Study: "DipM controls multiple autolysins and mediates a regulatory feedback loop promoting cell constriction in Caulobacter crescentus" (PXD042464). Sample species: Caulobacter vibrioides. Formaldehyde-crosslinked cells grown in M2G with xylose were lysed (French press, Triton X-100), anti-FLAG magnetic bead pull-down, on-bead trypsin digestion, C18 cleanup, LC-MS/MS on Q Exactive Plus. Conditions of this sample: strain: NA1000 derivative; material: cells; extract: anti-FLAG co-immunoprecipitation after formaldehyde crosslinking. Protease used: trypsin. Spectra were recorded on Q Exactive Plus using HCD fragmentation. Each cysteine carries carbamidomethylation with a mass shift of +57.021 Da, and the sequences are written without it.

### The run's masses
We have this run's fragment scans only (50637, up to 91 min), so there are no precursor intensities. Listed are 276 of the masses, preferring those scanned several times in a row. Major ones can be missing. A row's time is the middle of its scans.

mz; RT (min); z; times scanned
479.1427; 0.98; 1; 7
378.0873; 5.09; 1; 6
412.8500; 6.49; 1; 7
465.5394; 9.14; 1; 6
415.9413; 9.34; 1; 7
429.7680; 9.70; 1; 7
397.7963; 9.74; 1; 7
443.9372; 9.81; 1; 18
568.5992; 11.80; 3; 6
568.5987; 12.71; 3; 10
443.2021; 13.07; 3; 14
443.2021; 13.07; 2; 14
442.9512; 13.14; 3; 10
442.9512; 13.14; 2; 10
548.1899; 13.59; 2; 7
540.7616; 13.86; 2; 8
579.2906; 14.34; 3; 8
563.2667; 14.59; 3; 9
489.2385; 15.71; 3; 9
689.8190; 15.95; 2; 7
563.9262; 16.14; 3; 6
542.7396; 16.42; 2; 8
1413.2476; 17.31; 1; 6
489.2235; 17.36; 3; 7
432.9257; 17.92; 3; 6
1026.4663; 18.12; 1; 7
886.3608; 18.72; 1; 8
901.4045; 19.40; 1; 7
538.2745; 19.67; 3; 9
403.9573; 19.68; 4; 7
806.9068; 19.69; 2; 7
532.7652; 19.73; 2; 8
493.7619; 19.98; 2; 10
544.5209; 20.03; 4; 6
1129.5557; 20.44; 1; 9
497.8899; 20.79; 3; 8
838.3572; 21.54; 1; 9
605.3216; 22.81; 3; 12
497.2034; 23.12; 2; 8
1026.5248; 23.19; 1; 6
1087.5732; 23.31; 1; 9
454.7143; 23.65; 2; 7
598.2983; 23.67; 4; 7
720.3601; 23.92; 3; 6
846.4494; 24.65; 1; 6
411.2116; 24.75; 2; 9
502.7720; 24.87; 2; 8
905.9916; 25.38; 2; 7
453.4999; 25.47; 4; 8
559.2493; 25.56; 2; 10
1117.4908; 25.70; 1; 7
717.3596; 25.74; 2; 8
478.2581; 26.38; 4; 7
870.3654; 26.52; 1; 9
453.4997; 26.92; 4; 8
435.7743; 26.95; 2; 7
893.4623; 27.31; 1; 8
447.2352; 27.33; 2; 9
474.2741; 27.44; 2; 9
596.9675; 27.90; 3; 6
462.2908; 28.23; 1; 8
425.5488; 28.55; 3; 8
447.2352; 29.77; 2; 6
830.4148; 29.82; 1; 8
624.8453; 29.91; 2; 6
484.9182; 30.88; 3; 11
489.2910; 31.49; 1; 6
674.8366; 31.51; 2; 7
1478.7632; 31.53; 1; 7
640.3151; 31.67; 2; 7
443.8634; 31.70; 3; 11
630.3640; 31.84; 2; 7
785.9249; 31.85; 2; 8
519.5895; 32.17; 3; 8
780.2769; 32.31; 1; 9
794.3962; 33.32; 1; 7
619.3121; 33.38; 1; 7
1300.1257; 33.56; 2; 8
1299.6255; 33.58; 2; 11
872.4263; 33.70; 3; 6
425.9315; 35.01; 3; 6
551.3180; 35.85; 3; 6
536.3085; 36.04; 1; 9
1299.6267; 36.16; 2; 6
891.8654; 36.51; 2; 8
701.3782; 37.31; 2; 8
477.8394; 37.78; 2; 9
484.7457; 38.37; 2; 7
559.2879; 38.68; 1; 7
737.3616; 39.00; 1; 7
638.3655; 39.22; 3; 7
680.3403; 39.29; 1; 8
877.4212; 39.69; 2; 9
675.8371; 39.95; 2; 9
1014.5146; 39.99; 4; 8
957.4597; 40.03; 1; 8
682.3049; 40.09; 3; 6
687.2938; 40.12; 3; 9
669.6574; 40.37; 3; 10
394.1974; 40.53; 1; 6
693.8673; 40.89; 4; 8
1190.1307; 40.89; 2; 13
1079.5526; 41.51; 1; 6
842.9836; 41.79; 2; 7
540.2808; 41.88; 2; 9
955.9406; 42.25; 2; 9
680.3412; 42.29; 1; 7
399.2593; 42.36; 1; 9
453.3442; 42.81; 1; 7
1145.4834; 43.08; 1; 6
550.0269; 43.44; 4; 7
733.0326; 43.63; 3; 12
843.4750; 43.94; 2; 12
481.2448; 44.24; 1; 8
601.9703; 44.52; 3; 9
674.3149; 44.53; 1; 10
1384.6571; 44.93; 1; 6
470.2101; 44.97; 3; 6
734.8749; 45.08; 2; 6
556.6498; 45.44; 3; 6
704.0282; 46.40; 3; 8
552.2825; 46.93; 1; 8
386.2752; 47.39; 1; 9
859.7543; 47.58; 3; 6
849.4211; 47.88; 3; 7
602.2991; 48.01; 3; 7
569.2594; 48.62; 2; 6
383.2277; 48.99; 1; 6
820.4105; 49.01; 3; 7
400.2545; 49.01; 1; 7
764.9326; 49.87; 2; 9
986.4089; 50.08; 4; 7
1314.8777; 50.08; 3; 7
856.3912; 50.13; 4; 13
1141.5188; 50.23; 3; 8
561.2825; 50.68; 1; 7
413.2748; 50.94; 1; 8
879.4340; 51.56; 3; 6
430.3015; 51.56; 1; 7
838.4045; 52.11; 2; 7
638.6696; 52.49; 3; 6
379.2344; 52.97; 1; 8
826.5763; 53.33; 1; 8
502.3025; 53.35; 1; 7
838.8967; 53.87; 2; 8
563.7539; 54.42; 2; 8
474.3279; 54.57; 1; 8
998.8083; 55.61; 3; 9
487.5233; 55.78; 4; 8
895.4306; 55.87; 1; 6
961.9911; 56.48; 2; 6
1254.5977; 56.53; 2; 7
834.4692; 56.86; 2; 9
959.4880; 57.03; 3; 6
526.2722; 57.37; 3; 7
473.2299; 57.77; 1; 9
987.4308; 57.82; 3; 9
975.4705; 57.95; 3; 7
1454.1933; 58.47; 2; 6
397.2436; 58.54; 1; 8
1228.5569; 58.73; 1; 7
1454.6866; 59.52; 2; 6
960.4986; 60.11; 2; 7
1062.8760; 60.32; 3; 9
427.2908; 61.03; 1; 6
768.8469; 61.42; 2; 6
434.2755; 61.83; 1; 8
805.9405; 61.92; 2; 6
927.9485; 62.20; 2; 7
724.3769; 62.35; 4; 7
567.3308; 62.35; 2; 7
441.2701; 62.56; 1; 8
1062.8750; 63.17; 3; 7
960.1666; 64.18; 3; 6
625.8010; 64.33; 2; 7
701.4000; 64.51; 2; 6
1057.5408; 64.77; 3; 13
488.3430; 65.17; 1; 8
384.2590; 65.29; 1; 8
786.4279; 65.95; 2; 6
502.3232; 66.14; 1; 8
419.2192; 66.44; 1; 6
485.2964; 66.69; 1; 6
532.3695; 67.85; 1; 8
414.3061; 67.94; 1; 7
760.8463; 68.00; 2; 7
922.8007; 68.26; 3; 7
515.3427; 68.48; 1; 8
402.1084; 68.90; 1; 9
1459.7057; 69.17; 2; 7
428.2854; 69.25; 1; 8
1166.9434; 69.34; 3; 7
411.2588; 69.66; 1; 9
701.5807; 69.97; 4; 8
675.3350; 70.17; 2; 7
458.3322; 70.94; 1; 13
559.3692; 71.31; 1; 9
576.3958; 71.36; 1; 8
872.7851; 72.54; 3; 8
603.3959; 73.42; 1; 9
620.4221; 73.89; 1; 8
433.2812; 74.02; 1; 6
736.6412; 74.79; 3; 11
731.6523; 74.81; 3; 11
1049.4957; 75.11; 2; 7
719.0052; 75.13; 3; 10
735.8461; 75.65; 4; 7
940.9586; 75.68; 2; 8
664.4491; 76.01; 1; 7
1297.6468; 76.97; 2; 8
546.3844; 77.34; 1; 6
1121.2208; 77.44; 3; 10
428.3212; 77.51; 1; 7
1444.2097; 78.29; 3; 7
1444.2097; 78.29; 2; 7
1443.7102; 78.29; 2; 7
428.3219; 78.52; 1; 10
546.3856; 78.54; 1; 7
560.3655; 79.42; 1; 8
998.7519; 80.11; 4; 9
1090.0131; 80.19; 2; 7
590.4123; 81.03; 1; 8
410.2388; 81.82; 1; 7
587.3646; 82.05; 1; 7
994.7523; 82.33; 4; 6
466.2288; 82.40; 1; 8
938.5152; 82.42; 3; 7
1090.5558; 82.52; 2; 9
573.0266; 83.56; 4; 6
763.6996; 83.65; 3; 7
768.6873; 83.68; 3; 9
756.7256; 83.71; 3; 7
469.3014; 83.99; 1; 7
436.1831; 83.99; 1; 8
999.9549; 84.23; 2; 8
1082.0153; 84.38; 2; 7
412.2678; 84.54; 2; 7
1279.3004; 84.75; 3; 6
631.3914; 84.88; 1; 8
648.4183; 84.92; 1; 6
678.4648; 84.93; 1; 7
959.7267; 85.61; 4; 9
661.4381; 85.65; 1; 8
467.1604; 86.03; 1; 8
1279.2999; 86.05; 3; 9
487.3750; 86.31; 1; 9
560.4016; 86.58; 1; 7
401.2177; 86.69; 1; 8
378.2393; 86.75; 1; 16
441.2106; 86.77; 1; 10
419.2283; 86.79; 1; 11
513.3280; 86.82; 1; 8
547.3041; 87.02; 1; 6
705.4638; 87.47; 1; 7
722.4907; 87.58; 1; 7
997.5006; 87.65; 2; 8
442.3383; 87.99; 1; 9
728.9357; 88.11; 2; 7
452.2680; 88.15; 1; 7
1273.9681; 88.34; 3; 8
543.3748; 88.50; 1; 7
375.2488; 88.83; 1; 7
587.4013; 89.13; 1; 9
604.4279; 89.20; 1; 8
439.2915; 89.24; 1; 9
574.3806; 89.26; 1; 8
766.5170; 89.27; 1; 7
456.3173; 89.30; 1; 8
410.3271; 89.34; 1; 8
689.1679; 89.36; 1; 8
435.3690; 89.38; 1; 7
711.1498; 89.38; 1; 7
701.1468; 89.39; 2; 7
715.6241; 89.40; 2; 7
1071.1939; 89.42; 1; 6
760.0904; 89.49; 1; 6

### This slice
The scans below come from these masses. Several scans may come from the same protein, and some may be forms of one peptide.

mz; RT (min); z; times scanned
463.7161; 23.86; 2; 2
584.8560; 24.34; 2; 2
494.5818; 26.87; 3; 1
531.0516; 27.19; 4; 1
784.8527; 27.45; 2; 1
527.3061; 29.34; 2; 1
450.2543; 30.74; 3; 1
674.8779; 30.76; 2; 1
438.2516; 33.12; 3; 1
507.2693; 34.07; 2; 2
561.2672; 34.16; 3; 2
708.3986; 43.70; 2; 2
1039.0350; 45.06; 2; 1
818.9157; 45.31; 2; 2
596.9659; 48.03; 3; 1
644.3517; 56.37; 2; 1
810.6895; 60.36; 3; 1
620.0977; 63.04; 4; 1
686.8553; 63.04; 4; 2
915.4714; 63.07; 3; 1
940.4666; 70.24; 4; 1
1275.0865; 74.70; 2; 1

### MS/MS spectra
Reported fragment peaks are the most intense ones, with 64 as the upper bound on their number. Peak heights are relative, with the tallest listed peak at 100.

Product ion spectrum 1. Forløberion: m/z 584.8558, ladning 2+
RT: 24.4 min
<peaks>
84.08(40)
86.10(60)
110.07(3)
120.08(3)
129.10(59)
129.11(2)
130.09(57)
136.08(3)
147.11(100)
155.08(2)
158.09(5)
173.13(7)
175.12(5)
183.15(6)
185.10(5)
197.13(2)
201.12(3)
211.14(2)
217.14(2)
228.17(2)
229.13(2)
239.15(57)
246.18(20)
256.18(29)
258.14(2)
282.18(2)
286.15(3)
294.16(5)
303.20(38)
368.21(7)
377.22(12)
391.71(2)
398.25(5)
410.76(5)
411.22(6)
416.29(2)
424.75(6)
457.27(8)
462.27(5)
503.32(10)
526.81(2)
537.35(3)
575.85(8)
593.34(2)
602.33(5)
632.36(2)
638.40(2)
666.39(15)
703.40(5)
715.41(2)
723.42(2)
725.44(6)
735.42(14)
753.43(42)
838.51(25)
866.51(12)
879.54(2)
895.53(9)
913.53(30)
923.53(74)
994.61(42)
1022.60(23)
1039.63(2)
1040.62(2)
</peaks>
Ion assignments: [(84.08, "imm. K-NH3"), (86.10, "imm. L/I"), (129.10, "y1-H2O"), (129.11, "imm. R"), (130.09, "y1-NH3"), (147.11, "y1"), (173.13, "SI-CO internal"), (183.15, "PL-CO internal"), (201.12, "SI internal"), (211.14, "PL internal"), (228.17, "y2-H2O"), (239.15, "b2-NH3"), (246.18, "y2"), (256.18, "b2"), (258.14, "SIG internal"), (282.18, "PLA internal"), (303.20, "y3"), (368.21, "b7-H2O^2+"), (377.22, "b7^2+"), (411.22, "PLAE internal"), (416.29, "y4"), (424.75, "b8-H2O^2+"), (457.27, "y9^2+"), (462.27, "b9^2+"), (503.32, "y5"), (526.81, "y10-NH3^2+"), (537.35, "b5"), (575.85, "prec-H2O^2+"), (632.36, "y6"), (638.40, "a6"), (666.39, "b6"), (703.40, "y7"), (725.44, "a7"), (735.42, "b7-H2O"), (753.43, "b7"), (838.51, "a8"), (866.51, "b8"), (895.53, "a9"), (913.53, "y9"), (923.53, "b9"), (994.61, "a10"), (1022.60, "b10")]
Suggested sequence: VRPLAESIGVK
Reliability: 99%
Protein: Enoyl-[acyl-carrier-protein] reductase [NADH] (fabI, A0A0H3CEH0)

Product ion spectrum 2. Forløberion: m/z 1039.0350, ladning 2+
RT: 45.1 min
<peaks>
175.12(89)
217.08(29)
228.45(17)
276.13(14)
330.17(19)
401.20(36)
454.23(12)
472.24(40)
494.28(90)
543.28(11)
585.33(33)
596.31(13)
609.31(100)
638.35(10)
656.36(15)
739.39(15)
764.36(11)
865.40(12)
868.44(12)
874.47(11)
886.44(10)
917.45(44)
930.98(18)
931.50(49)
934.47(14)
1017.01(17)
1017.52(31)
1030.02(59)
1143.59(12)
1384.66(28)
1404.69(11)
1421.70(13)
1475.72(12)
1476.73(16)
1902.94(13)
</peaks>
Ion assignments: [(175.12, "y1"), (217.08, "b2"), (330.17, "b3"), (401.20, "b4"), (454.23, "b5-H2O"), (472.24, "b5"), (494.28, "y3"), (585.33, "b6"), (596.31, "y10^2+"), (609.31, "y4"), (638.35, "b7-H2O"), (656.36, "b7"), (739.39, "b8-H2O"), (868.44, "b9-H2O"), (874.47, "y16^2+"), (886.44, "b9"), (917.45, "y7-NH3"), (930.98, "y17^2+"), (934.47, "y7"), (1030.02, "prec-H2O^2+"), (1143.59, "b12"), (1404.69, "y12-NH3"), (1421.70, "y12"), (1475.72, "y13-NH3"), (1476.73, "y13-NH3 isotope"), (1902.94, "b18")]
Suggested sequence: SEIAALATETGVPIDDYRR
Reliability: 99%
Protein: RNA polymerase sigma factor RpoD (rpoD, P52324)

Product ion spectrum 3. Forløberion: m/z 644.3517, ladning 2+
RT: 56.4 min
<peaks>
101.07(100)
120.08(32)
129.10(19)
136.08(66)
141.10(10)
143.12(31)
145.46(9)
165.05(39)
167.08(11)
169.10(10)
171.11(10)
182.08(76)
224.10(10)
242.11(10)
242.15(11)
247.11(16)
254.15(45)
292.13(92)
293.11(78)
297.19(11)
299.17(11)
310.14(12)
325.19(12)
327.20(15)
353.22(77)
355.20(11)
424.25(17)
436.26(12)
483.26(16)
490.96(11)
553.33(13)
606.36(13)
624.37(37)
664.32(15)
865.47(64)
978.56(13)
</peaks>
Ion assignments: [(101.07, "imm. Q"), (136.08, "imm. Y"), (141.10, "a2"), (143.12, "GL-CO internal"), (169.10, "b2"), (171.11, "GL internal"), (182.08, "y1"), (224.10, "PSG-H2O internal"), (242.11, "PSG internal"), (242.15, "LQ internal"), (254.15, "PGV internal"), (292.13, "y2-H2O"), (293.11, "y2-NH3"), (297.19, "a4"), (299.17, "GLQ internal"), (310.14, "y2"), (325.19, "b4"), (353.22, "PGVV internal"), (355.20, "LPSG internal"), (424.25, "b5"), (483.26, "PSGLQ internal"), (553.33, "PGVVSL internal"), (606.36, "b7-H2O"), (624.37, "b7"), (664.32, "y6"), (865.47, "b10"), (978.56, "b11")]
Suggested sequence: APGVVSLPSGLQY
Reliability: 99%
Protein: Peptidyl-prolyl cis-trans isomerase (CCNA_02889, A0A0H3CBQ0)

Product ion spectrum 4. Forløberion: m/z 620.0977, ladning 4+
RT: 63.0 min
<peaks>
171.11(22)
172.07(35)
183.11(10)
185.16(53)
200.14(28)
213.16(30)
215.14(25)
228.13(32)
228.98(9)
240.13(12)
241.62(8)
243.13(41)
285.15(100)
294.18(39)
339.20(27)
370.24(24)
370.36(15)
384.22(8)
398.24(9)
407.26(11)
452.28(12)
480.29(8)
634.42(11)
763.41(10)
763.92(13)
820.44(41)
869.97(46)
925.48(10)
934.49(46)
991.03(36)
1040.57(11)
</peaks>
Ion assignments: [(171.11, "b2"), (172.07, "GN internal"), (185.16, "LV-CO internal"), (200.14, "NL-CO internal"), (213.16, "LV internal"), (215.14, "LE-CO internal"), (228.13, "NL internal"), (243.13, "LE internal"), (285.15, "b3"), (294.18, "y2"), (370.24, "a4"), (384.22, "GNLV internal"), (398.24, "b4"), (407.26, "y3"), (480.29, "b5-NH3"), (634.42, "y5"), (763.41, "y13^2+"), (820.44, "y14^2+"), (869.97, "y15^2+"), (925.48, "y16-H2O^2+"), (934.49, "y16^2+"), (991.03, "y17^2+"), (1040.57, "y18^2+")]
Suggested sequence: LGNLVLEVNGLEKEYGDKVLFK
Reliability: 99%
Protein: Energy-dependent translational throttle protein EttA (ettA, A0A0H3CA59)

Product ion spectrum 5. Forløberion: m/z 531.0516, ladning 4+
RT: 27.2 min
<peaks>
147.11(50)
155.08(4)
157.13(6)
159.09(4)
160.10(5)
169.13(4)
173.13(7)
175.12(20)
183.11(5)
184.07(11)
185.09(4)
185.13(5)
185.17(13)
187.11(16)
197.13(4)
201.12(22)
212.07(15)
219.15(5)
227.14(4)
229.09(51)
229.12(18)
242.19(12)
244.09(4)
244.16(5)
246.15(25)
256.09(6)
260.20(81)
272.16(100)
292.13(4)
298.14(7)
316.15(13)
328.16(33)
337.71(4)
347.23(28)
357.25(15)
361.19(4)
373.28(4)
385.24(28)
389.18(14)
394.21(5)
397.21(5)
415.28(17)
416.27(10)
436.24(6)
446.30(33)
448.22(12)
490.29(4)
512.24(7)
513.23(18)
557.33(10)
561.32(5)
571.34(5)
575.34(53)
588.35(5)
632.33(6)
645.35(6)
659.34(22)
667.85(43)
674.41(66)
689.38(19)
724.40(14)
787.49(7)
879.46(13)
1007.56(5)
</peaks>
Ion assignments: [(147.11, "y1"), (155.08, "PG internal"), (157.13, "AI-CO internal"), (173.13, "SL-CO internal"), (183.11, "SL-H2O internal"), (185.13, "AI internal"), (187.11, "VS internal"), (201.12, "SL internal"), (212.07, "b2-NH3"), (229.09, "b2"), (229.12, "VE internal"), (242.19, "y2-H2O"), (260.20, "y2"), (292.13, "GYA internal"), (298.14, "EVS-H2O internal"), (316.15, "EVS internal"), (328.16, "b3"), (337.71, "y6^2+"), (347.23, "y3"), (385.24, "y7-H2O^2+"), (389.18, "PGYA internal"), (446.30, "y4"), (557.33, "y5-H2O"), (575.34, "y5"), (632.33, "b11^2+"), (645.35, "PHKQPG internal"), (659.34, "b12-NH3^2+"), (667.85, "b12^2+"), (674.41, "y6"), (724.40, "b13^2+"), (787.49, "y7"), (879.46, "b16-NH3^2+")]
Suggested sequence: NNVKPHKQPGYAIVEVSLK
Reliability: 99%
Protein: Sulfite reductase, beta subunit (cysI, A0A0H3C5T3)

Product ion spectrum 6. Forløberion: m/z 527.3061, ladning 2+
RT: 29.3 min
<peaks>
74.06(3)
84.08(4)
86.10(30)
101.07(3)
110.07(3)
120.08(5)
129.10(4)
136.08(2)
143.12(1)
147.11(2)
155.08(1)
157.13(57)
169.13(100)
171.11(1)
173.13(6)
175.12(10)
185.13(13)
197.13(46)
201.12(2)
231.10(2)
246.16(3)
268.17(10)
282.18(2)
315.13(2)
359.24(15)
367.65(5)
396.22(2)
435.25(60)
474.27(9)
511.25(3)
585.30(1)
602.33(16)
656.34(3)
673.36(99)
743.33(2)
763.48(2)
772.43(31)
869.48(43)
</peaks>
Ion assignments: [(86.10, "imm. L/I"), (101.07, "imm. Q"), (143.12, "VA-CO internal"), (157.13, "a2"), (169.13, "PV-CO internal"), (171.11, "VA internal"), (175.12, "y1"), (185.13, "b2"), (197.13, "PV internal"), (246.16, "y2"), (268.17, "PVA internal"), (282.18, "b3"), (315.13, "AQD internal"), (359.24, "y3"), (396.22, "PVAQ internal"), (435.25, "y8^2+"), (474.27, "y4"), (511.25, "PVAQD internal"), (585.30, "y5-NH3"), (602.33, "y5"), (656.34, "y6-NH3"), (673.36, "y6"), (772.43, "y7"), (869.48, "y8")]
Suggested sequence: AIPVAQDIAR
Reliability: 99%
Protein: Sulfite reductase, beta subunit (cysI, A0A0H3C5T3)

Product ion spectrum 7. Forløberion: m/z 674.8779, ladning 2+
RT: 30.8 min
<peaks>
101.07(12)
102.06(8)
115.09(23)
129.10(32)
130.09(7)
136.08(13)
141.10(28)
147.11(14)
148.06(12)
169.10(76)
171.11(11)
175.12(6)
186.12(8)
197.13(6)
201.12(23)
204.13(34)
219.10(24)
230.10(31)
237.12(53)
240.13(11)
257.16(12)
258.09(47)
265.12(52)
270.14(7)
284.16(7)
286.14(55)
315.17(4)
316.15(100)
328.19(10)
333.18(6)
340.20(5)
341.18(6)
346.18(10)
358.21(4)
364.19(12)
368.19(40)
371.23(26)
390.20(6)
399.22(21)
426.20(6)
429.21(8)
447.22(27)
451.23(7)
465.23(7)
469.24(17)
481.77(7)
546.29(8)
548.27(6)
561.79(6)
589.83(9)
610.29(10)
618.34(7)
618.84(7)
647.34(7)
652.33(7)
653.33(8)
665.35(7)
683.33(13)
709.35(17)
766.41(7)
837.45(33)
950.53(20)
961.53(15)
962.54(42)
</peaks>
Ion assignments: [(102.06, "imm. E"), (129.10, "y1-H2O"), (130.09, "y1-NH3"), (136.08, "imm. Y"), (147.11, "y1"), (171.11, "b2"), (186.12, "y2-H2O"), (204.13, "y2"), (286.14, "b3"), (315.17, "y3-H2O"), (316.15, "y3-NH3"), (333.18, "y3"), (346.18, "y6-H2O^2+"), (371.23, "a4"), (399.22, "b4"), (589.83, "y10^2+"), (618.34, "y11^2+"), (618.84, "y11^2+ isotope"), (709.35, "y6"), (837.45, "y7"), (950.53, "y8")]
Suggested sequence: LGDIIKVNYEGK
Reliability: 99%
Protein: Peptidyl-prolyl cis-trans isomerase (CCNA_02889, A0A0H3CBQ0)

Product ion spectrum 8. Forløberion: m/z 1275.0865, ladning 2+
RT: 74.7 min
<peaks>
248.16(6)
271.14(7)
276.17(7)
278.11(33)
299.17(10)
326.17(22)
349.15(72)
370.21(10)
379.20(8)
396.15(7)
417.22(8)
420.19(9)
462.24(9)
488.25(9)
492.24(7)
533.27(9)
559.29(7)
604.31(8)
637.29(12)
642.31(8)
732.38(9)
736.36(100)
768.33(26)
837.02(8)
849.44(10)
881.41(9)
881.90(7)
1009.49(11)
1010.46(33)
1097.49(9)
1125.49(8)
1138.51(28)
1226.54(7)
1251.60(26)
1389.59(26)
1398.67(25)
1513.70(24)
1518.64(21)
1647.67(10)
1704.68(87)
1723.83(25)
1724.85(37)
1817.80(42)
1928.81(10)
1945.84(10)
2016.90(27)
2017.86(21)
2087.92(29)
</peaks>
Ion assignments: [(248.16, "y2"), (271.14, "AAQ internal"), (278.11, "b2"), (299.17, "NAL internal"), (349.15, "b3"), (370.21, "NALA internal"), (379.20, "y3"), (462.24, "b4"), (533.27, "b5"), (604.31, "b6"), (637.29, "y5"), (732.38, "b7"), (768.33, "y6"), (881.41, "y7"), (1010.46, "y8"), (1125.49, "y9"), (1226.54, "y10"), (1389.59, "y11"), (1518.64, "y12"), (1647.67, "y13"), (1704.68, "y14"), (1817.80, "y15"), (1928.81, "y16-NH3"), (1945.84, "y16"), (2016.90, "y17"), (2087.92, "y18")]
Suggested sequence: YNALAAQLGEEYTDELMEEMTK
Reliability: 90%
Protein: Energy-dependent translational throttle protein EttA (ettA, A0A0H3CA59)

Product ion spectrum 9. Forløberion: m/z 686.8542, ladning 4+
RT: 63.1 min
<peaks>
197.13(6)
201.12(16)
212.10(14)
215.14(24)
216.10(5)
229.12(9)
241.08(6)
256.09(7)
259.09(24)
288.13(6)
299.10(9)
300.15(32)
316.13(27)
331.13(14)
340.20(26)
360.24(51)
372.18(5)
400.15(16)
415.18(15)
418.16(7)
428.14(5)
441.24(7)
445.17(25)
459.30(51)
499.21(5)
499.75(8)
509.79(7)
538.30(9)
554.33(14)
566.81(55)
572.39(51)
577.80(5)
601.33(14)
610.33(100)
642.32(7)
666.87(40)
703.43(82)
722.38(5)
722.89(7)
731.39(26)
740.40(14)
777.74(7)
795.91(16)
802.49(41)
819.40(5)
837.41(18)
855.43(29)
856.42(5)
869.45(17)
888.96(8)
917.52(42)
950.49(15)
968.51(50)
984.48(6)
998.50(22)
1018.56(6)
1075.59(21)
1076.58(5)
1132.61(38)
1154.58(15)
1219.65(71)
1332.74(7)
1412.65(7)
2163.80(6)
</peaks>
Ion assignments: [(197.13, "TI-H2O internal"), (201.12, "IS internal"), (212.10, "PN internal"), (215.14, "TI internal"), (216.10, "GGT internal"), (229.12, "LD internal"), (241.08, "EE-H2O internal"), (259.09, "EE internal"), (288.13, "WE-CO internal"), (300.15, "b3"), (316.13, "WE internal"), (331.13, "GGTD internal"), (340.20, "y9^3+"), (360.24, "y3"), (372.18, "EEI internal"), (415.18, "b4"), (441.24, "PNKT internal"), (445.17, "WEE internal"), (459.30, "y4"), (509.79, "y9^2+"), (538.30, "y10^2+"), (554.33, "PNKTI internal"), (566.81, "y11^2+"), (572.39, "y5"), (577.80, "b10^2+"), (601.33, "y12-H2O^2+"), (610.33, "y12^2+"), (642.32, "b11^2+"), (666.87, "y13^2+"), (703.43, "y6"), (722.38, "y14-H2O^2+"), (722.89, "y14-H2O^2+ isotope"), (731.39, "y14^2+"), (795.91, "y15^2+"), (802.49, "y7"), (837.41, "b8-H2O"), (855.43, "b8"), (888.96, "y16^2+"), (917.52, "y8"), (950.49, "b9-H2O"), (968.51, "b9"), (1018.56, "y9"), (1075.59, "y10"), (1132.61, "y11"), (1154.58, "b10"), (1219.65, "y12"), (1332.74, "y13"), (1412.65, "b12")]
Suggested sequence: DALDPNKTIWEEISGGTDVMIVGKR
Reliability: 99%
Protein: Energy-dependent translational throttle protein EttA (ettA, A0A0H3CA59)

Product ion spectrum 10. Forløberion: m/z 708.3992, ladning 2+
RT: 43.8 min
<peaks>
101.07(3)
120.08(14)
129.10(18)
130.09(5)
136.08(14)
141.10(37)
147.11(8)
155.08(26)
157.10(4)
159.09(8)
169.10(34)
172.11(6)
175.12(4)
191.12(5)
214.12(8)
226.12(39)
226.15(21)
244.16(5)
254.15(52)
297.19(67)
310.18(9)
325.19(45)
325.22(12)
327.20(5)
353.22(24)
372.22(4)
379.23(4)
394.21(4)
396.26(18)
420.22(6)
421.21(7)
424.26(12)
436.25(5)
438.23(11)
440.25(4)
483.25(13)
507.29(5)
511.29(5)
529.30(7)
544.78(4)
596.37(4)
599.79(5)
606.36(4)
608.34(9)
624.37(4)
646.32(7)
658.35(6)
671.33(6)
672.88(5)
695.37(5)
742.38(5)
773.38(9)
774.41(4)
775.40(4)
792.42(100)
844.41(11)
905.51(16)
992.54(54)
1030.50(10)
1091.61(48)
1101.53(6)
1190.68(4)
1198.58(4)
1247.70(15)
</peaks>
Relative to scan 3, the neutral mass is about 128.09 Da heavier. Shared peaks include scan 3's b2, b4, b5 and b7. Shifted by that mass: scan 3's y1 to 310.18 (y2 here), y2 to 438.23 (y3 here), y6 to 792.42 (y7 here).
Ion assignments: [(101.07, "imm. Q"), (129.10, "y1-H2O"), (130.09, "y1-NH3"), (136.08, "imm. Y"), (141.10, "a2"), (147.11, "y1"), (155.08, "PG internal"), (157.10, "GV internal"), (169.10, "b2"), (226.12, "b3"), (254.15, "PGV internal"), (297.19, "a4"), (310.18, "y2"), (325.19, "b4"), (353.22, "PGVV internal"), (396.26, "a5"), (420.22, "y3-H2O"), (421.21, "y3-NH3"), (424.26, "b5"), (438.23, "y3"), (440.25, "PGVVS internal"), (483.25, "PSGLQ internal"), (511.29, "b6"), (606.36, "b7-H2O"), (608.34, "y5"), (624.37, "b7"), (646.32, "PSGLQY internal"), (672.88, "y13^2+"), (695.37, "y6"), (774.41, "y7-H2O"), (775.40, "y7-NH3"), (792.42, "y7"), (905.51, "y8"), (992.54, "y9"), (1091.61, "y10"), (1190.68, "y11"), (1247.70, "y12")]
Suggested sequence: APGVVSLPSGLQYK
Reliability: 99%
Protein: Peptidyl-prolyl cis-trans isomerase (CCNA_02889, A0A0H3CBQ0)
Probably co-isolated: AFPAWADASPEVR (2+), giving y1 175.12, y6 658.35, y7 773.38, y8 844.41, y9 1030.50, y10 1101.53, y11 1198.58

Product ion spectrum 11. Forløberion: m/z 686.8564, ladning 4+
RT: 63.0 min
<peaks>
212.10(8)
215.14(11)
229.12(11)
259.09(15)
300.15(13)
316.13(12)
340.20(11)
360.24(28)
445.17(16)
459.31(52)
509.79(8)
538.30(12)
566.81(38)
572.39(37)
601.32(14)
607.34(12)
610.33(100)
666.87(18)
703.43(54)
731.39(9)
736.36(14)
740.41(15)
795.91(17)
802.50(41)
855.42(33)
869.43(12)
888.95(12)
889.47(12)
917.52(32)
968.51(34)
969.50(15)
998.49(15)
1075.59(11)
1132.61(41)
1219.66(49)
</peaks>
Same precursor as scan 9 and at about the same time. Recurring here: that scan's y11, y11^2+, y12, y12^2+, y13^2+, y14^2+, y15^2+ and y16^2+.
Ion assignments: [(212.10, "PN internal"), (215.14, "TI internal"), (229.12, "LD internal"), (259.09, "EE internal"), (300.15, "b3"), (316.13, "WE internal"), (340.20, "y9^3+"), (360.24, "y3"), (445.17, "WEE internal"), (459.31, "y4"), (509.79, "y9^2+"), (538.30, "y10^2+"), (566.81, "y11^2+"), (572.39, "y5"), (601.32, "y12-H2O^2+"), (610.33, "y12^2+"), (666.87, "y13^2+"), (703.43, "y6"), (731.39, "y14^2+"), (736.36, "b7-H2O"), (740.41, "PNKTIW internal"), (795.91, "y15^2+"), (802.50, "y7"), (855.42, "b8"), (888.95, "y16^2+"), (917.52, "y8"), (968.51, "b9"), (1075.59, "y10"), (1132.61, "y11"), (1219.66, "y12")]
Suggested sequence: DALDPNKTIWEEISGGTDVMIVGKR
Reliability: 99%
Protein: Energy-dependent translational throttle protein EttA (ettA, A0A0H3CA59)

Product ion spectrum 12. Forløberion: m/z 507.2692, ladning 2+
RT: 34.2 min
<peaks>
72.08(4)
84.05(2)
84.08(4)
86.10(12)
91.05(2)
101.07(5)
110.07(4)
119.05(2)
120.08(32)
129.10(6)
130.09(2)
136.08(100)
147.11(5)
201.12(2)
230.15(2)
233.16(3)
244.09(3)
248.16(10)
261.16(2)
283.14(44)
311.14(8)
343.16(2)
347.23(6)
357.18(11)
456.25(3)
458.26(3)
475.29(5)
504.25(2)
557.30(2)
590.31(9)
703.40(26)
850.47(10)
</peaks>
Ion assignments: [(72.08, "imm. V"), (84.05, "imm. Q-NH3"), (84.08, "imm. K-NH3"), (86.10, "imm. L/I"), (101.07, "imm. Q"), (120.08, "imm. F"), (129.10, "y1-H2O"), (130.09, "y1-NH3"), (136.08, "imm. Y"), (147.11, "y1"), (201.12, "VT internal"), (230.15, "y2-H2O"), (233.16, "FL-CO internal"), (244.09, "DQ internal"), (248.16, "y2"), (261.16, "FL internal"), (283.14, "a2"), (311.14, "b2"), (343.16, "DQV internal"), (347.23, "y3"), (357.18, "LDQ internal"), (456.25, "LDQV internal"), (458.26, "y4-NH3"), (475.29, "y4"), (504.25, "FLDQ internal"), (590.31, "y5"), (703.40, "y6"), (850.47, "y7")]
Suggested sequence: YFLDQVTK
Reliability: 99%
Protein: Energy-dependent translational throttle protein EttA (ettA, A0A0H3CA59)

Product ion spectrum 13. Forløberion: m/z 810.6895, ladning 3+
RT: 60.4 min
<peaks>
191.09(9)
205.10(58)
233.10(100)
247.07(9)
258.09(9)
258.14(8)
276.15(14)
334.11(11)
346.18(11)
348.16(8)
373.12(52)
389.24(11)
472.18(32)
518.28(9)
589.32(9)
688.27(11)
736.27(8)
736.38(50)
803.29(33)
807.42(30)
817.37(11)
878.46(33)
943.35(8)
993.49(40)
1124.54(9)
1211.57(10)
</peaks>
Ion assignments: [(205.10, "a2"), (233.10, "b2"), (247.07, "MD internal"), (258.14, "y2-H2O"), (276.15, "y2"), (334.11, "SMD internal"), (346.18, "b3"), (348.16, "FAE internal"), (373.12, "PCD internal"), (389.24, "y3"), (472.18, "PCDV internal"), (518.28, "y4"), (589.32, "y5"), (688.27, "PCDVTD internal"), (736.38, "y6"), (807.42, "y7"), (817.37, "b7"), (878.46, "y8"), (993.49, "y9"), (1124.54, "y10"), (1211.57, "y11")]
Suggested sequence: TMIPCDVTDDASMDAAFAEIEK
Reliability: 99%
Protein: Enoyl-[acyl-carrier-protein] reductase [NADH] (fabI, A0A0H3CEH0)

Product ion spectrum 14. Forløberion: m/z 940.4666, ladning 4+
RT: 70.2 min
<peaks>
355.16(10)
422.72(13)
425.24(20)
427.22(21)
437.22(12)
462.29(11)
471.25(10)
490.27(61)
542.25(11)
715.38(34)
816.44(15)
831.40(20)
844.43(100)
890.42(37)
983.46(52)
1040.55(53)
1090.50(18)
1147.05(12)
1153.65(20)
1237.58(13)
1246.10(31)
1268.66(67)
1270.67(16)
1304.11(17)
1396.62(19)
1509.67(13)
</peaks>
Ion assignments: [(355.16, "PQE internal"), (422.72, "b7^2+"), (425.24, "PVLD internal"), (427.22, "LDPT internal"), (437.22, "y3"), (471.25, "b8^2+"), (490.27, "b4"), (715.38, "b6"), (816.44, "a7"), (844.43, "b7"), (890.42, "y15^2+"), (983.46, "y16^2+"), (1040.55, "b9"), (1090.50, "y18^2+"), (1147.05, "y19^2+"), (1153.65, "b10"), (1237.58, "y21-NH3^2+"), (1246.10, "y21^2+"), (1268.66, "b11"), (1396.62, "y11"), (1509.67, "y12")]
Suggested sequence: RGYLPQEPVLDPTLDVWGNVIADCEDKQIFDR
Reliability: 90%
Protein: Energy-dependent translational throttle protein EttA (ettA, A0A0H3CA59)

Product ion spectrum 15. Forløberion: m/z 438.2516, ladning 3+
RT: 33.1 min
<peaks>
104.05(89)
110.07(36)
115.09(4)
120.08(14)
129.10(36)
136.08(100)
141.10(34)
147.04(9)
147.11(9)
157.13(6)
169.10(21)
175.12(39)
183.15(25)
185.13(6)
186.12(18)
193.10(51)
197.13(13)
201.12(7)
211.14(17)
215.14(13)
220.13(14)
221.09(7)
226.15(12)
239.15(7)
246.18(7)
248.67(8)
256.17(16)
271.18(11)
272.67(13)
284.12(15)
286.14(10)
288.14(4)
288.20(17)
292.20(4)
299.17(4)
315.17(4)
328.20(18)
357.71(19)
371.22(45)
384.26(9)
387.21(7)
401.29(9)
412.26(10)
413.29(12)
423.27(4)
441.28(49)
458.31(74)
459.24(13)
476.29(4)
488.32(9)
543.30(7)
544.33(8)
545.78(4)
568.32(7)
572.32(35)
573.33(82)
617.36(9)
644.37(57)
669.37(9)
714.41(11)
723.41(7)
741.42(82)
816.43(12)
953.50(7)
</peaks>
Ion assignments: [(104.05, "imm. M"), (120.08, "b3-H2O^2+"), (157.13, "AI-CO internal"), (169.10, "b2-NH3"), (175.12, "y1"), (185.13, "AI internal"), (186.12, "b2"), (239.15, "b3-H2O"), (256.17, "AAI internal"), (271.18, "y2-NH3"), (284.12, "PAD internal"), (286.14, "DGL internal"), (288.20, "y2"), (328.20, "b4"), (371.22, "y7^2+"), (384.26, "y3-NH3"), (387.21, "AAIM internal"), (401.29, "y3"), (423.27, "b5-H2O"), (441.28, "b5"), (458.31, "y4"), (544.33, "a6"), (572.32, "b6"), (573.33, "y5"), (644.37, "y6"), (723.41, "y7-H2O"), (741.42, "y7")]
Suggested sequence: GKAAIMPADGLIR
Reliability: 99%
Protein: Peptidyl-prolyl cis-trans isomerase (CCNA_02889, A0A0H3CBQ0)

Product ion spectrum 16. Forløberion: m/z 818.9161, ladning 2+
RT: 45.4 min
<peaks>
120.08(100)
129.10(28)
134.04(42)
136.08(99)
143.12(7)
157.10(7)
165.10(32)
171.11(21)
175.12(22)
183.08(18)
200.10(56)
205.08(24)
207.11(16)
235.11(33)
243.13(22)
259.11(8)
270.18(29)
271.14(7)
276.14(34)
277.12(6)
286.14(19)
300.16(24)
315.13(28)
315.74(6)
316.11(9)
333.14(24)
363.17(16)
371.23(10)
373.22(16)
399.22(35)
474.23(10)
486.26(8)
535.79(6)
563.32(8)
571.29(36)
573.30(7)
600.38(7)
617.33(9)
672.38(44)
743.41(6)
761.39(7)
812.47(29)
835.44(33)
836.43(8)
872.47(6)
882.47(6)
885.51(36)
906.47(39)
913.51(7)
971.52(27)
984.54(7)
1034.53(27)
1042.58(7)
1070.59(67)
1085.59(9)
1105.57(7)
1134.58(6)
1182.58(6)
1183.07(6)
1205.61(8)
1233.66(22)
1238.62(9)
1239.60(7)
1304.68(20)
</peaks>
Ion assignments: [(120.08, "imm. F"), (129.10, "a2"), (134.04, "y1"), (136.08, "imm. Y"), (143.12, "GL-CO internal"), (157.10, "b2"), (171.11, "GL internal"), (200.10, "AQ internal"), (205.08, "y2"), (207.11, "YA-CO internal"), (235.11, "YA internal"), (243.13, "LE internal"), (270.18, "b3"), (271.14, "AQA internal"), (300.16, "GLE internal"), (315.13, "y3-H2O"), (316.11, "y3-NH3"), (333.14, "y3"), (363.17, "YAQ internal"), (371.23, "a4"), (373.22, "PFK internal"), (399.22, "b4"), (486.26, "b9^2+"), (535.79, "b10^2+"), (571.29, "y10^2+"), (573.30, "PFKEA internal"), (617.33, "b11^2+"), (672.38, "PFKEAV internal"), (882.47, "b8-H2O"), (971.52, "b9"), (1070.59, "b10"), (1233.66, "b11"), (1238.62, "y11"), (1304.68, "b12")]
Suggested sequence: VGLEPFKEAVYAQAD
Reliability: 99%
Protein: Sulfite reductase, beta subunit (cysI, A0A0H3C5T3)

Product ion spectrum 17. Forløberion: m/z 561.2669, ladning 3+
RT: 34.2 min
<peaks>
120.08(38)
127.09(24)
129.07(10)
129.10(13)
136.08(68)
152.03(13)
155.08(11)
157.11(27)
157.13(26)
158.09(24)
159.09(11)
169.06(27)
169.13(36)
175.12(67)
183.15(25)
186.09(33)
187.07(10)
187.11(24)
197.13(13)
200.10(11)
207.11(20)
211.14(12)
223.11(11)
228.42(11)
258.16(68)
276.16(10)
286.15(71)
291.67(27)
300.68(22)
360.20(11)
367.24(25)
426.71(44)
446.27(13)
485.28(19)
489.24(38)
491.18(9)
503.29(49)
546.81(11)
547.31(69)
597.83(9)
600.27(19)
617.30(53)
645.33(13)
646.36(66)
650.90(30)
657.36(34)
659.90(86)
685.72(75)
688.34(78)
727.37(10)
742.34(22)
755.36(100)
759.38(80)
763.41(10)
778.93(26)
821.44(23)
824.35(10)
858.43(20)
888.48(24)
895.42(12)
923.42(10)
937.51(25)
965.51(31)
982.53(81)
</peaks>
Ion assignments: [(136.08, "imm. Y"), (157.11, "y1-H2O"), (157.13, "a2"), (158.09, "y1-NH3"), (175.12, "y1"), (360.20, "y3"), (489.24, "y4"), (617.30, "y5"), (688.34, "y6"), (742.34, "y7-NH3"), (759.38, "y7"), (824.35, "b7"), (895.42, "a8"), (923.42, "b8")]
Suggested sequence: LASYEEMVAAQENAR
Reliability: 99%
Protein: Energy-dependent translational throttle protein EttA (ettA, A0A0H3CA59)

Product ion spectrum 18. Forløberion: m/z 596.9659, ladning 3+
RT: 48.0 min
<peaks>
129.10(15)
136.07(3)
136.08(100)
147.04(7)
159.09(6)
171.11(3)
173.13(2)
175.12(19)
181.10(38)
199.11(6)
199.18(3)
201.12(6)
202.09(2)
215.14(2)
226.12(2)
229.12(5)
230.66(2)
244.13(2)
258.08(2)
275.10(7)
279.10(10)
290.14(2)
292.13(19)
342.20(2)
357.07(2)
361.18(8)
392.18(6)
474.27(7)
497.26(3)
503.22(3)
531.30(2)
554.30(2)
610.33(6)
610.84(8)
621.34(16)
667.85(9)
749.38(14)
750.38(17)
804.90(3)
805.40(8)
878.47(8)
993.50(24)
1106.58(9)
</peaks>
Ion assignments: [(136.08, "imm. Y"), (175.12, "y1"), (181.10, "y3^2+"), (201.12, "DL-CO internal"), (229.12, "DL internal"), (244.13, "DK internal"), (275.10, "b2-NH3"), (279.10, "YD internal"), (290.14, "y2"), (292.13, "b2"), (361.18, "y3"), (392.18, "YDL internal"), (474.27, "y4"), (497.26, "y8^2+"), (610.33, "y10^2+"), (610.84, "y10^2+ isotope"), (621.34, "y5"), (667.85, "y11^2+"), (749.38, "y12^2+"), (750.38, "y6"), (804.90, "y13-NH3^2+"), (878.47, "y7"), (993.50, "y8"), (1106.58, "y9")]
Suggested sequence: YQYDLIDKEFLADR
Reliability: 99%
Protein: Sulfite reductase, beta subunit (cysI, A0A0H3C5T3)

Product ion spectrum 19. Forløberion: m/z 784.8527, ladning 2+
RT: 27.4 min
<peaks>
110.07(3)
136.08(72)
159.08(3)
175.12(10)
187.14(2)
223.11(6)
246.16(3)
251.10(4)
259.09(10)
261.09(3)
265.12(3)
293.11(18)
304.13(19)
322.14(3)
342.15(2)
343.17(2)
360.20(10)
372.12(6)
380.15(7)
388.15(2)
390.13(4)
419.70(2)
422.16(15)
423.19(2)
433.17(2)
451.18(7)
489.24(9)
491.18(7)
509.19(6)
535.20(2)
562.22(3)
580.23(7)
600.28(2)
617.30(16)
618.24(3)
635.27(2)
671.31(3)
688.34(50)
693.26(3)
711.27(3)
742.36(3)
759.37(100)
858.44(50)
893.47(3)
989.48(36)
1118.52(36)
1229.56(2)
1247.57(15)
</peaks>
Compared with scan 17, the neutral mass is about 113.09 Da lighter. Shared peaks include that scan's y1, y3, y4, y5, y6 and y7. Shifted by that mass: scan 17's b7 to 711.27 (b6 here).
Ion assignments: [(136.08, "imm. Y"), (159.08, "b2"), (175.12, "y1"), (223.11, "SY-CO internal"), (246.16, "y2"), (251.10, "SY internal"), (259.09, "EE internal"), (261.09, "EM internal"), (265.12, "YE-CO internal"), (293.11, "YE internal"), (304.13, "b3-H2O"), (322.14, "b3"), (343.17, "y3-NH3"), (360.20, "y3"), (372.12, "EEM-H2O internal"), (380.15, "SYE internal"), (390.13, "EEM internal"), (422.16, "YEE internal"), (423.19, "a4"), (433.17, "b4-H2O"), (451.18, "b4"), (489.24, "y4"), (509.19, "SYEE internal"), (562.22, "b5-H2O"), (580.23, "b5"), (617.30, "y5"), (671.31, "y6-NH3"), (688.34, "y6"), (711.27, "b6"), (759.37, "y7"), (858.44, "y8"), (989.48, "y9"), (1118.52, "y10"), (1229.56, "y11-H2O"), (1247.57, "y11")]
Suggested sequence: ASYEEMVAAQENAR
Reliability: 99%
Protein: Energy-dependent translational throttle protein EttA (ettA, A0A0H3CA59)

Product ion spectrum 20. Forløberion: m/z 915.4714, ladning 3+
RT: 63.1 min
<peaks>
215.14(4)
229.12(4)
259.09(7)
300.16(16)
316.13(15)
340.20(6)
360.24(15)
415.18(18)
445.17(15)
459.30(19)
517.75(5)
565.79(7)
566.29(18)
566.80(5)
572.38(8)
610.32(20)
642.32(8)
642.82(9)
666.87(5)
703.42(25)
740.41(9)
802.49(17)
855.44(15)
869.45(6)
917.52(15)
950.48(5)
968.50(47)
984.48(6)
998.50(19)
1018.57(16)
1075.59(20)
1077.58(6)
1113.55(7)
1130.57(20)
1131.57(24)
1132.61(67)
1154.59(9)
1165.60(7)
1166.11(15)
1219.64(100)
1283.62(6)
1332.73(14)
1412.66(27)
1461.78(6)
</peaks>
The same neutral mass as scan 11, in a different charge state and at about the same time. Shared peaks include that scan's y7, y8, y10, y11, y11^2+, y12, y12^2+ and y13^2+.
Ion assignments: [(215.14, "TI internal"), (229.12, "LD internal"), (259.09, "EE internal"), (300.16, "b3"), (316.13, "WE internal"), (340.20, "PNK internal"), (360.24, "y3"), (415.18, "b4"), (459.30, "y4"), (566.80, "y11^2+"), (572.38, "y5"), (610.32, "y12^2+"), (642.32, "b11^2+"), (642.82, "b11^2+ isotope"), (666.87, "y13^2+"), (703.42, "y6"), (740.41, "PNKTIW internal"), (802.49, "y7"), (855.44, "b8"), (917.52, "y8"), (950.48, "b9-H2O"), (968.50, "b9"), (1018.57, "y9"), (1075.59, "y10"), (1132.61, "y11"), (1154.59, "b10"), (1165.60, "y21^2+"), (1166.11, "y21^2+ isotope"), (1219.64, "y12"), (1283.62, "b11"), (1332.73, "y13"), (1412.66, "b12"), (1461.78, "y14")]
Suggested sequence: DALDPNKTIWEEISGGTDVMIVGKR
Reliability: 99%
Protein: Energy-dependent translational throttle protein EttA (ettA, A0A0H3CA59)

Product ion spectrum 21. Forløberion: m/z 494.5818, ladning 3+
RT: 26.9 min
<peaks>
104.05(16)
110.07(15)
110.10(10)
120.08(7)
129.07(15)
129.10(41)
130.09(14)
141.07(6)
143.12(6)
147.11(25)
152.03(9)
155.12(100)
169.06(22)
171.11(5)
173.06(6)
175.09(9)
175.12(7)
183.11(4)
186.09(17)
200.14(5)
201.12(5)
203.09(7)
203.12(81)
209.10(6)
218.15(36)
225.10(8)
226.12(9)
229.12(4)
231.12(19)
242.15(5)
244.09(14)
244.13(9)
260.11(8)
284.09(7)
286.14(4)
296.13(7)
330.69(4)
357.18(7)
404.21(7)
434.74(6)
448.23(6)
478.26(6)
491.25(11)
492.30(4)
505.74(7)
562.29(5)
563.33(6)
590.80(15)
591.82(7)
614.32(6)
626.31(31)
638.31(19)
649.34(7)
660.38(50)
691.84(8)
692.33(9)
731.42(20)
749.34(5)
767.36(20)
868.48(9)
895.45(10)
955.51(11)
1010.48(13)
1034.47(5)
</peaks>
Ion assignments: [(104.05, "imm. M"), (120.08, "imm. F"), (129.07, "AG internal"), (129.10, "y1-H2O"), (130.09, "y1-NH3"), (143.12, "GL-CO internal"), (147.11, "y1"), (171.11, "GL internal"), (175.09, "MA-CO internal"), (200.14, "y2-H2O"), (201.12, "y2-NH3"), (203.09, "MA internal"), (203.12, "a2"), (218.15, "y2"), (229.12, "LD internal"), (231.12, "b2"), (242.15, "AGL internal"), (244.13, "DK internal"), (260.11, "MAG internal"), (286.14, "GLD internal"), (357.18, "AGLD internal"), (404.21, "y4"), (448.23, "y8^2+"), (491.25, "y5"), (505.74, "y9^2+"), (562.29, "y10^2+"), (590.80, "y11^2+"), (626.31, "y12^2+"), (638.31, "y6"), (691.84, "y13^2+"), (692.33, "y13^2+ isotope"), (749.34, "y7-H2O"), (767.36, "y7"), (895.45, "y8"), (1010.48, "y9")]
Suggested sequence: VMAGLDKEFSGEAK
Reliability: 99%
Protein: Energy-dependent translational throttle protein EttA (ettA, A0A0H3CA59)
Probably co-isolated: GQDGAVSHAPAFLGR (3+), giving y1 175.12, b2 186.09, y5 563.33, y6 660.38, y7 731.42, y8 868.48, y9 955.51

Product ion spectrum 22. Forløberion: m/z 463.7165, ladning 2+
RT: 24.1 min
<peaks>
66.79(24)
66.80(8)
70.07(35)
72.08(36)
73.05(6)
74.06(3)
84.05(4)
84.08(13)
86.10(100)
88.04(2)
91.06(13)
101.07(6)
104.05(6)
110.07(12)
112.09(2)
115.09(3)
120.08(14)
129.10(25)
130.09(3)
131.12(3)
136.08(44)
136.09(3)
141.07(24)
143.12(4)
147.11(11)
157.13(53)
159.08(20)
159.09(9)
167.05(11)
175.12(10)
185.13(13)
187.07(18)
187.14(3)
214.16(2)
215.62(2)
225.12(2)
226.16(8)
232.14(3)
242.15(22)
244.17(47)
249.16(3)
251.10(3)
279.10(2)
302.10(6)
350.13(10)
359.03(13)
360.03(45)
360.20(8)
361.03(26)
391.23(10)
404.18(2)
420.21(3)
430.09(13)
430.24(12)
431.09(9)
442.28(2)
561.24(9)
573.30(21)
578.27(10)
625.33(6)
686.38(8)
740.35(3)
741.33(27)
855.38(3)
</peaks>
Ion assignments: [(70.07, "imm. P"), (84.08, "imm. K-NH3"), (88.04, "imm. D"), (120.08, "imm. F"), (129.10, "y1-H2O"), (130.09, "y1-NH3"), (136.08, "imm. Y"), (147.11, "y1"), (159.08, "a2"), (187.07, "b2"), (226.16, "y2-H2O"), (244.17, "y2"), (302.10, "b3"), (350.13, "DYA internal"), (391.23, "y3"), (625.33, "y5"), (740.35, "y6"), (855.38, "y7")]
Suggested sequence: ADDYAFPK
Reliability: 99%
Protein: Enoyl-[acyl-carrier-protein] reductase [NADH] (fabI, A0A0H3CEH0)

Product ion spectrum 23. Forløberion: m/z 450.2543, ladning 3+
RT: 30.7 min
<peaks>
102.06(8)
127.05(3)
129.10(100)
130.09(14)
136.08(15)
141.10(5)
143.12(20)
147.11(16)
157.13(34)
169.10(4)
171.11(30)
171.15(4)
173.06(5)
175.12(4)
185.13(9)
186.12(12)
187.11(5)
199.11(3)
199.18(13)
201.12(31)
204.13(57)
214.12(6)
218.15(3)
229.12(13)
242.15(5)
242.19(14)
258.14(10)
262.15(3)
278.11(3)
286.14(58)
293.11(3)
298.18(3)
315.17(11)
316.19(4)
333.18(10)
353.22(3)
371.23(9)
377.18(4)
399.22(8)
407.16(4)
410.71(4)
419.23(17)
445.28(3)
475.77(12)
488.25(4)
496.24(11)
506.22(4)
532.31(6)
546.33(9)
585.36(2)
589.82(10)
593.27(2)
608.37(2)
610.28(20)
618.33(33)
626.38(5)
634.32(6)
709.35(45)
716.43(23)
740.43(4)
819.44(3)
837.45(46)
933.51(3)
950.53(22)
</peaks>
The same neutral mass as scan 7, in a different charge state and at about the same time. The peaks in common include scan 7's y1, y2, y3, y6, y7, y8, y10^2+ and y11^2+.
Ion assignments: [(102.06, "imm. E"), (129.10, "y1-H2O"), (130.09, "y1-NH3"), (136.08, "imm. Y"), (143.12, "a2"), (147.11, "y1"), (171.11, "b2"), (173.06, "GD internal"), (186.12, "y2-H2O"), (187.11, "y2-NH3"), (201.12, "DI-CO internal"), (204.13, "y2"), (214.12, "VN internal"), (229.12, "DI internal"), (242.19, "IK internal"), (258.14, "a3"), (278.11, "NY internal"), (286.14, "b3"), (293.11, "YE internal"), (315.17, "y3-H2O"), (333.18, "y3"), (371.23, "a4"), (377.18, "VNY internal"), (399.22, "b4"), (407.16, "NYE internal"), (410.71, "y7-NH3^2+"), (419.23, "y7^2+"), (475.77, "y8^2+"), (496.24, "y4"), (506.22, "VNYE internal"), (532.31, "y9^2+"), (589.82, "y10^2+"), (610.28, "y5"), (618.33, "y11^2+"), (709.35, "y6"), (819.44, "y7-H2O"), (837.45, "y7"), (933.51, "y8-NH3"), (950.53, "y8")]
Suggested sequence: LGDIIKVNYEGK
Reliability: 99%
Protein: Peptidyl-prolyl cis-trans isomerase (CCNA_02889, A0A0H3CBQ0)
Probably co-isolated: ALGLTGGLAK (2+), giving b2 185.13, y2 218.15, b3 242.15, y5 445.28, y6 546.33, y8 716.43

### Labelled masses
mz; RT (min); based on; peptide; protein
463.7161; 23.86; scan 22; ADDYAFPK; fabI
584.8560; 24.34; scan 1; VRPLAESIGVK; fabI
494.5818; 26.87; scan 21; VMAGLDKEFSGEAK; ettA
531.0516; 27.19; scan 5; NNVKPHKQPGYAIVEVSLK; cysI
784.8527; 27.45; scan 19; ASYEEMVAAQENAR; ettA
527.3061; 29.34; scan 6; AIPVAQDIAR; cysI
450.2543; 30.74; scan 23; LGDIIKVNYEGK; Peptidyl-prolyl cis-trans isomerase (A0A0H3CBQ0)
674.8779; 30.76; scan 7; LGDIIKVNYEGK; Peptidyl-prolyl cis-trans isomerase (A0A0H3CBQ0)
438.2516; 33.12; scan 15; GKAAIMPADGLIR; Peptidyl-prolyl cis-trans isomerase (A0A0H3CBQ0)
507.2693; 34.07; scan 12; YFLDQVTK; ettA
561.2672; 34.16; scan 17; LASYEEMVAAQENAR; ettA
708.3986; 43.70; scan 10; APGVVSLPSGLQYK; Peptidyl-prolyl cis-trans isomerase (A0A0H3CBQ0)
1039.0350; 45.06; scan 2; SEIAALATETGVPIDDYRR; rpoD
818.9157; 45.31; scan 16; VGLEPFKEAVYAQAD; cysI
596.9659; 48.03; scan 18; YQYDLIDKEFLADR; cysI
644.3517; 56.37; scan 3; APGVVSLPSGLQY; Peptidyl-prolyl cis-trans isomerase (A0A0H3CBQ0)
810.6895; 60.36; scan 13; TMIPCDVTDDASMDAAFAEIEK; fabI
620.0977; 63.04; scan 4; LGNLVLEVNGLEKEYGDKVLFK; ettA
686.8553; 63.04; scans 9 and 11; DALDPNKTIWEEISGGTDVMIVGKR; ettA
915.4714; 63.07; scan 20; DALDPNKTIWEEISGGTDVMIVGKR; ettA
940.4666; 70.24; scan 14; RGYLPQEPVLDPTLDVWGNVIADCEDKQIFDR; ettA
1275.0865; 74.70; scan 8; YNALAAQLGEEYTDELMEEMTK; ettA

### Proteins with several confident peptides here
- Scans 1, 13 and 22: 3 peptides of Enoyl-[acyl-carrier-protein] reductase [NADH] (fabI, A0A0H3CEH0). These scans cover residues 2-9 and 57-89 of its 271 residues.
- Scans 3, 7, 10, 15 and 23: 4 peptides of Peptidyl-prolyl cis-trans isomerase (CCNA_02889, A0A0H3CBQ0). These scans cover residues 52-65, 79-90 and 104-116 of its 168 residues.
- Scans 4, 8, 9, 11, 12, 14, 17, 19, 20 and 21: 8 peptides of Energy-dependent translational throttle protein EttA (ettA, A0A0H3CA59). These scans cover residues 52-65, 72-125, 218-225, 289-303, 319-340 and 396-420 of its 555 residues.
- Scans 5, 6, 16 and 18: 4 peptides of Sulfite reductase, beta subunit (cysI, A0A0H3C5T3). These scans cover residues 2-15, 324-342, 428-437 and 538-552 of its 552 residues.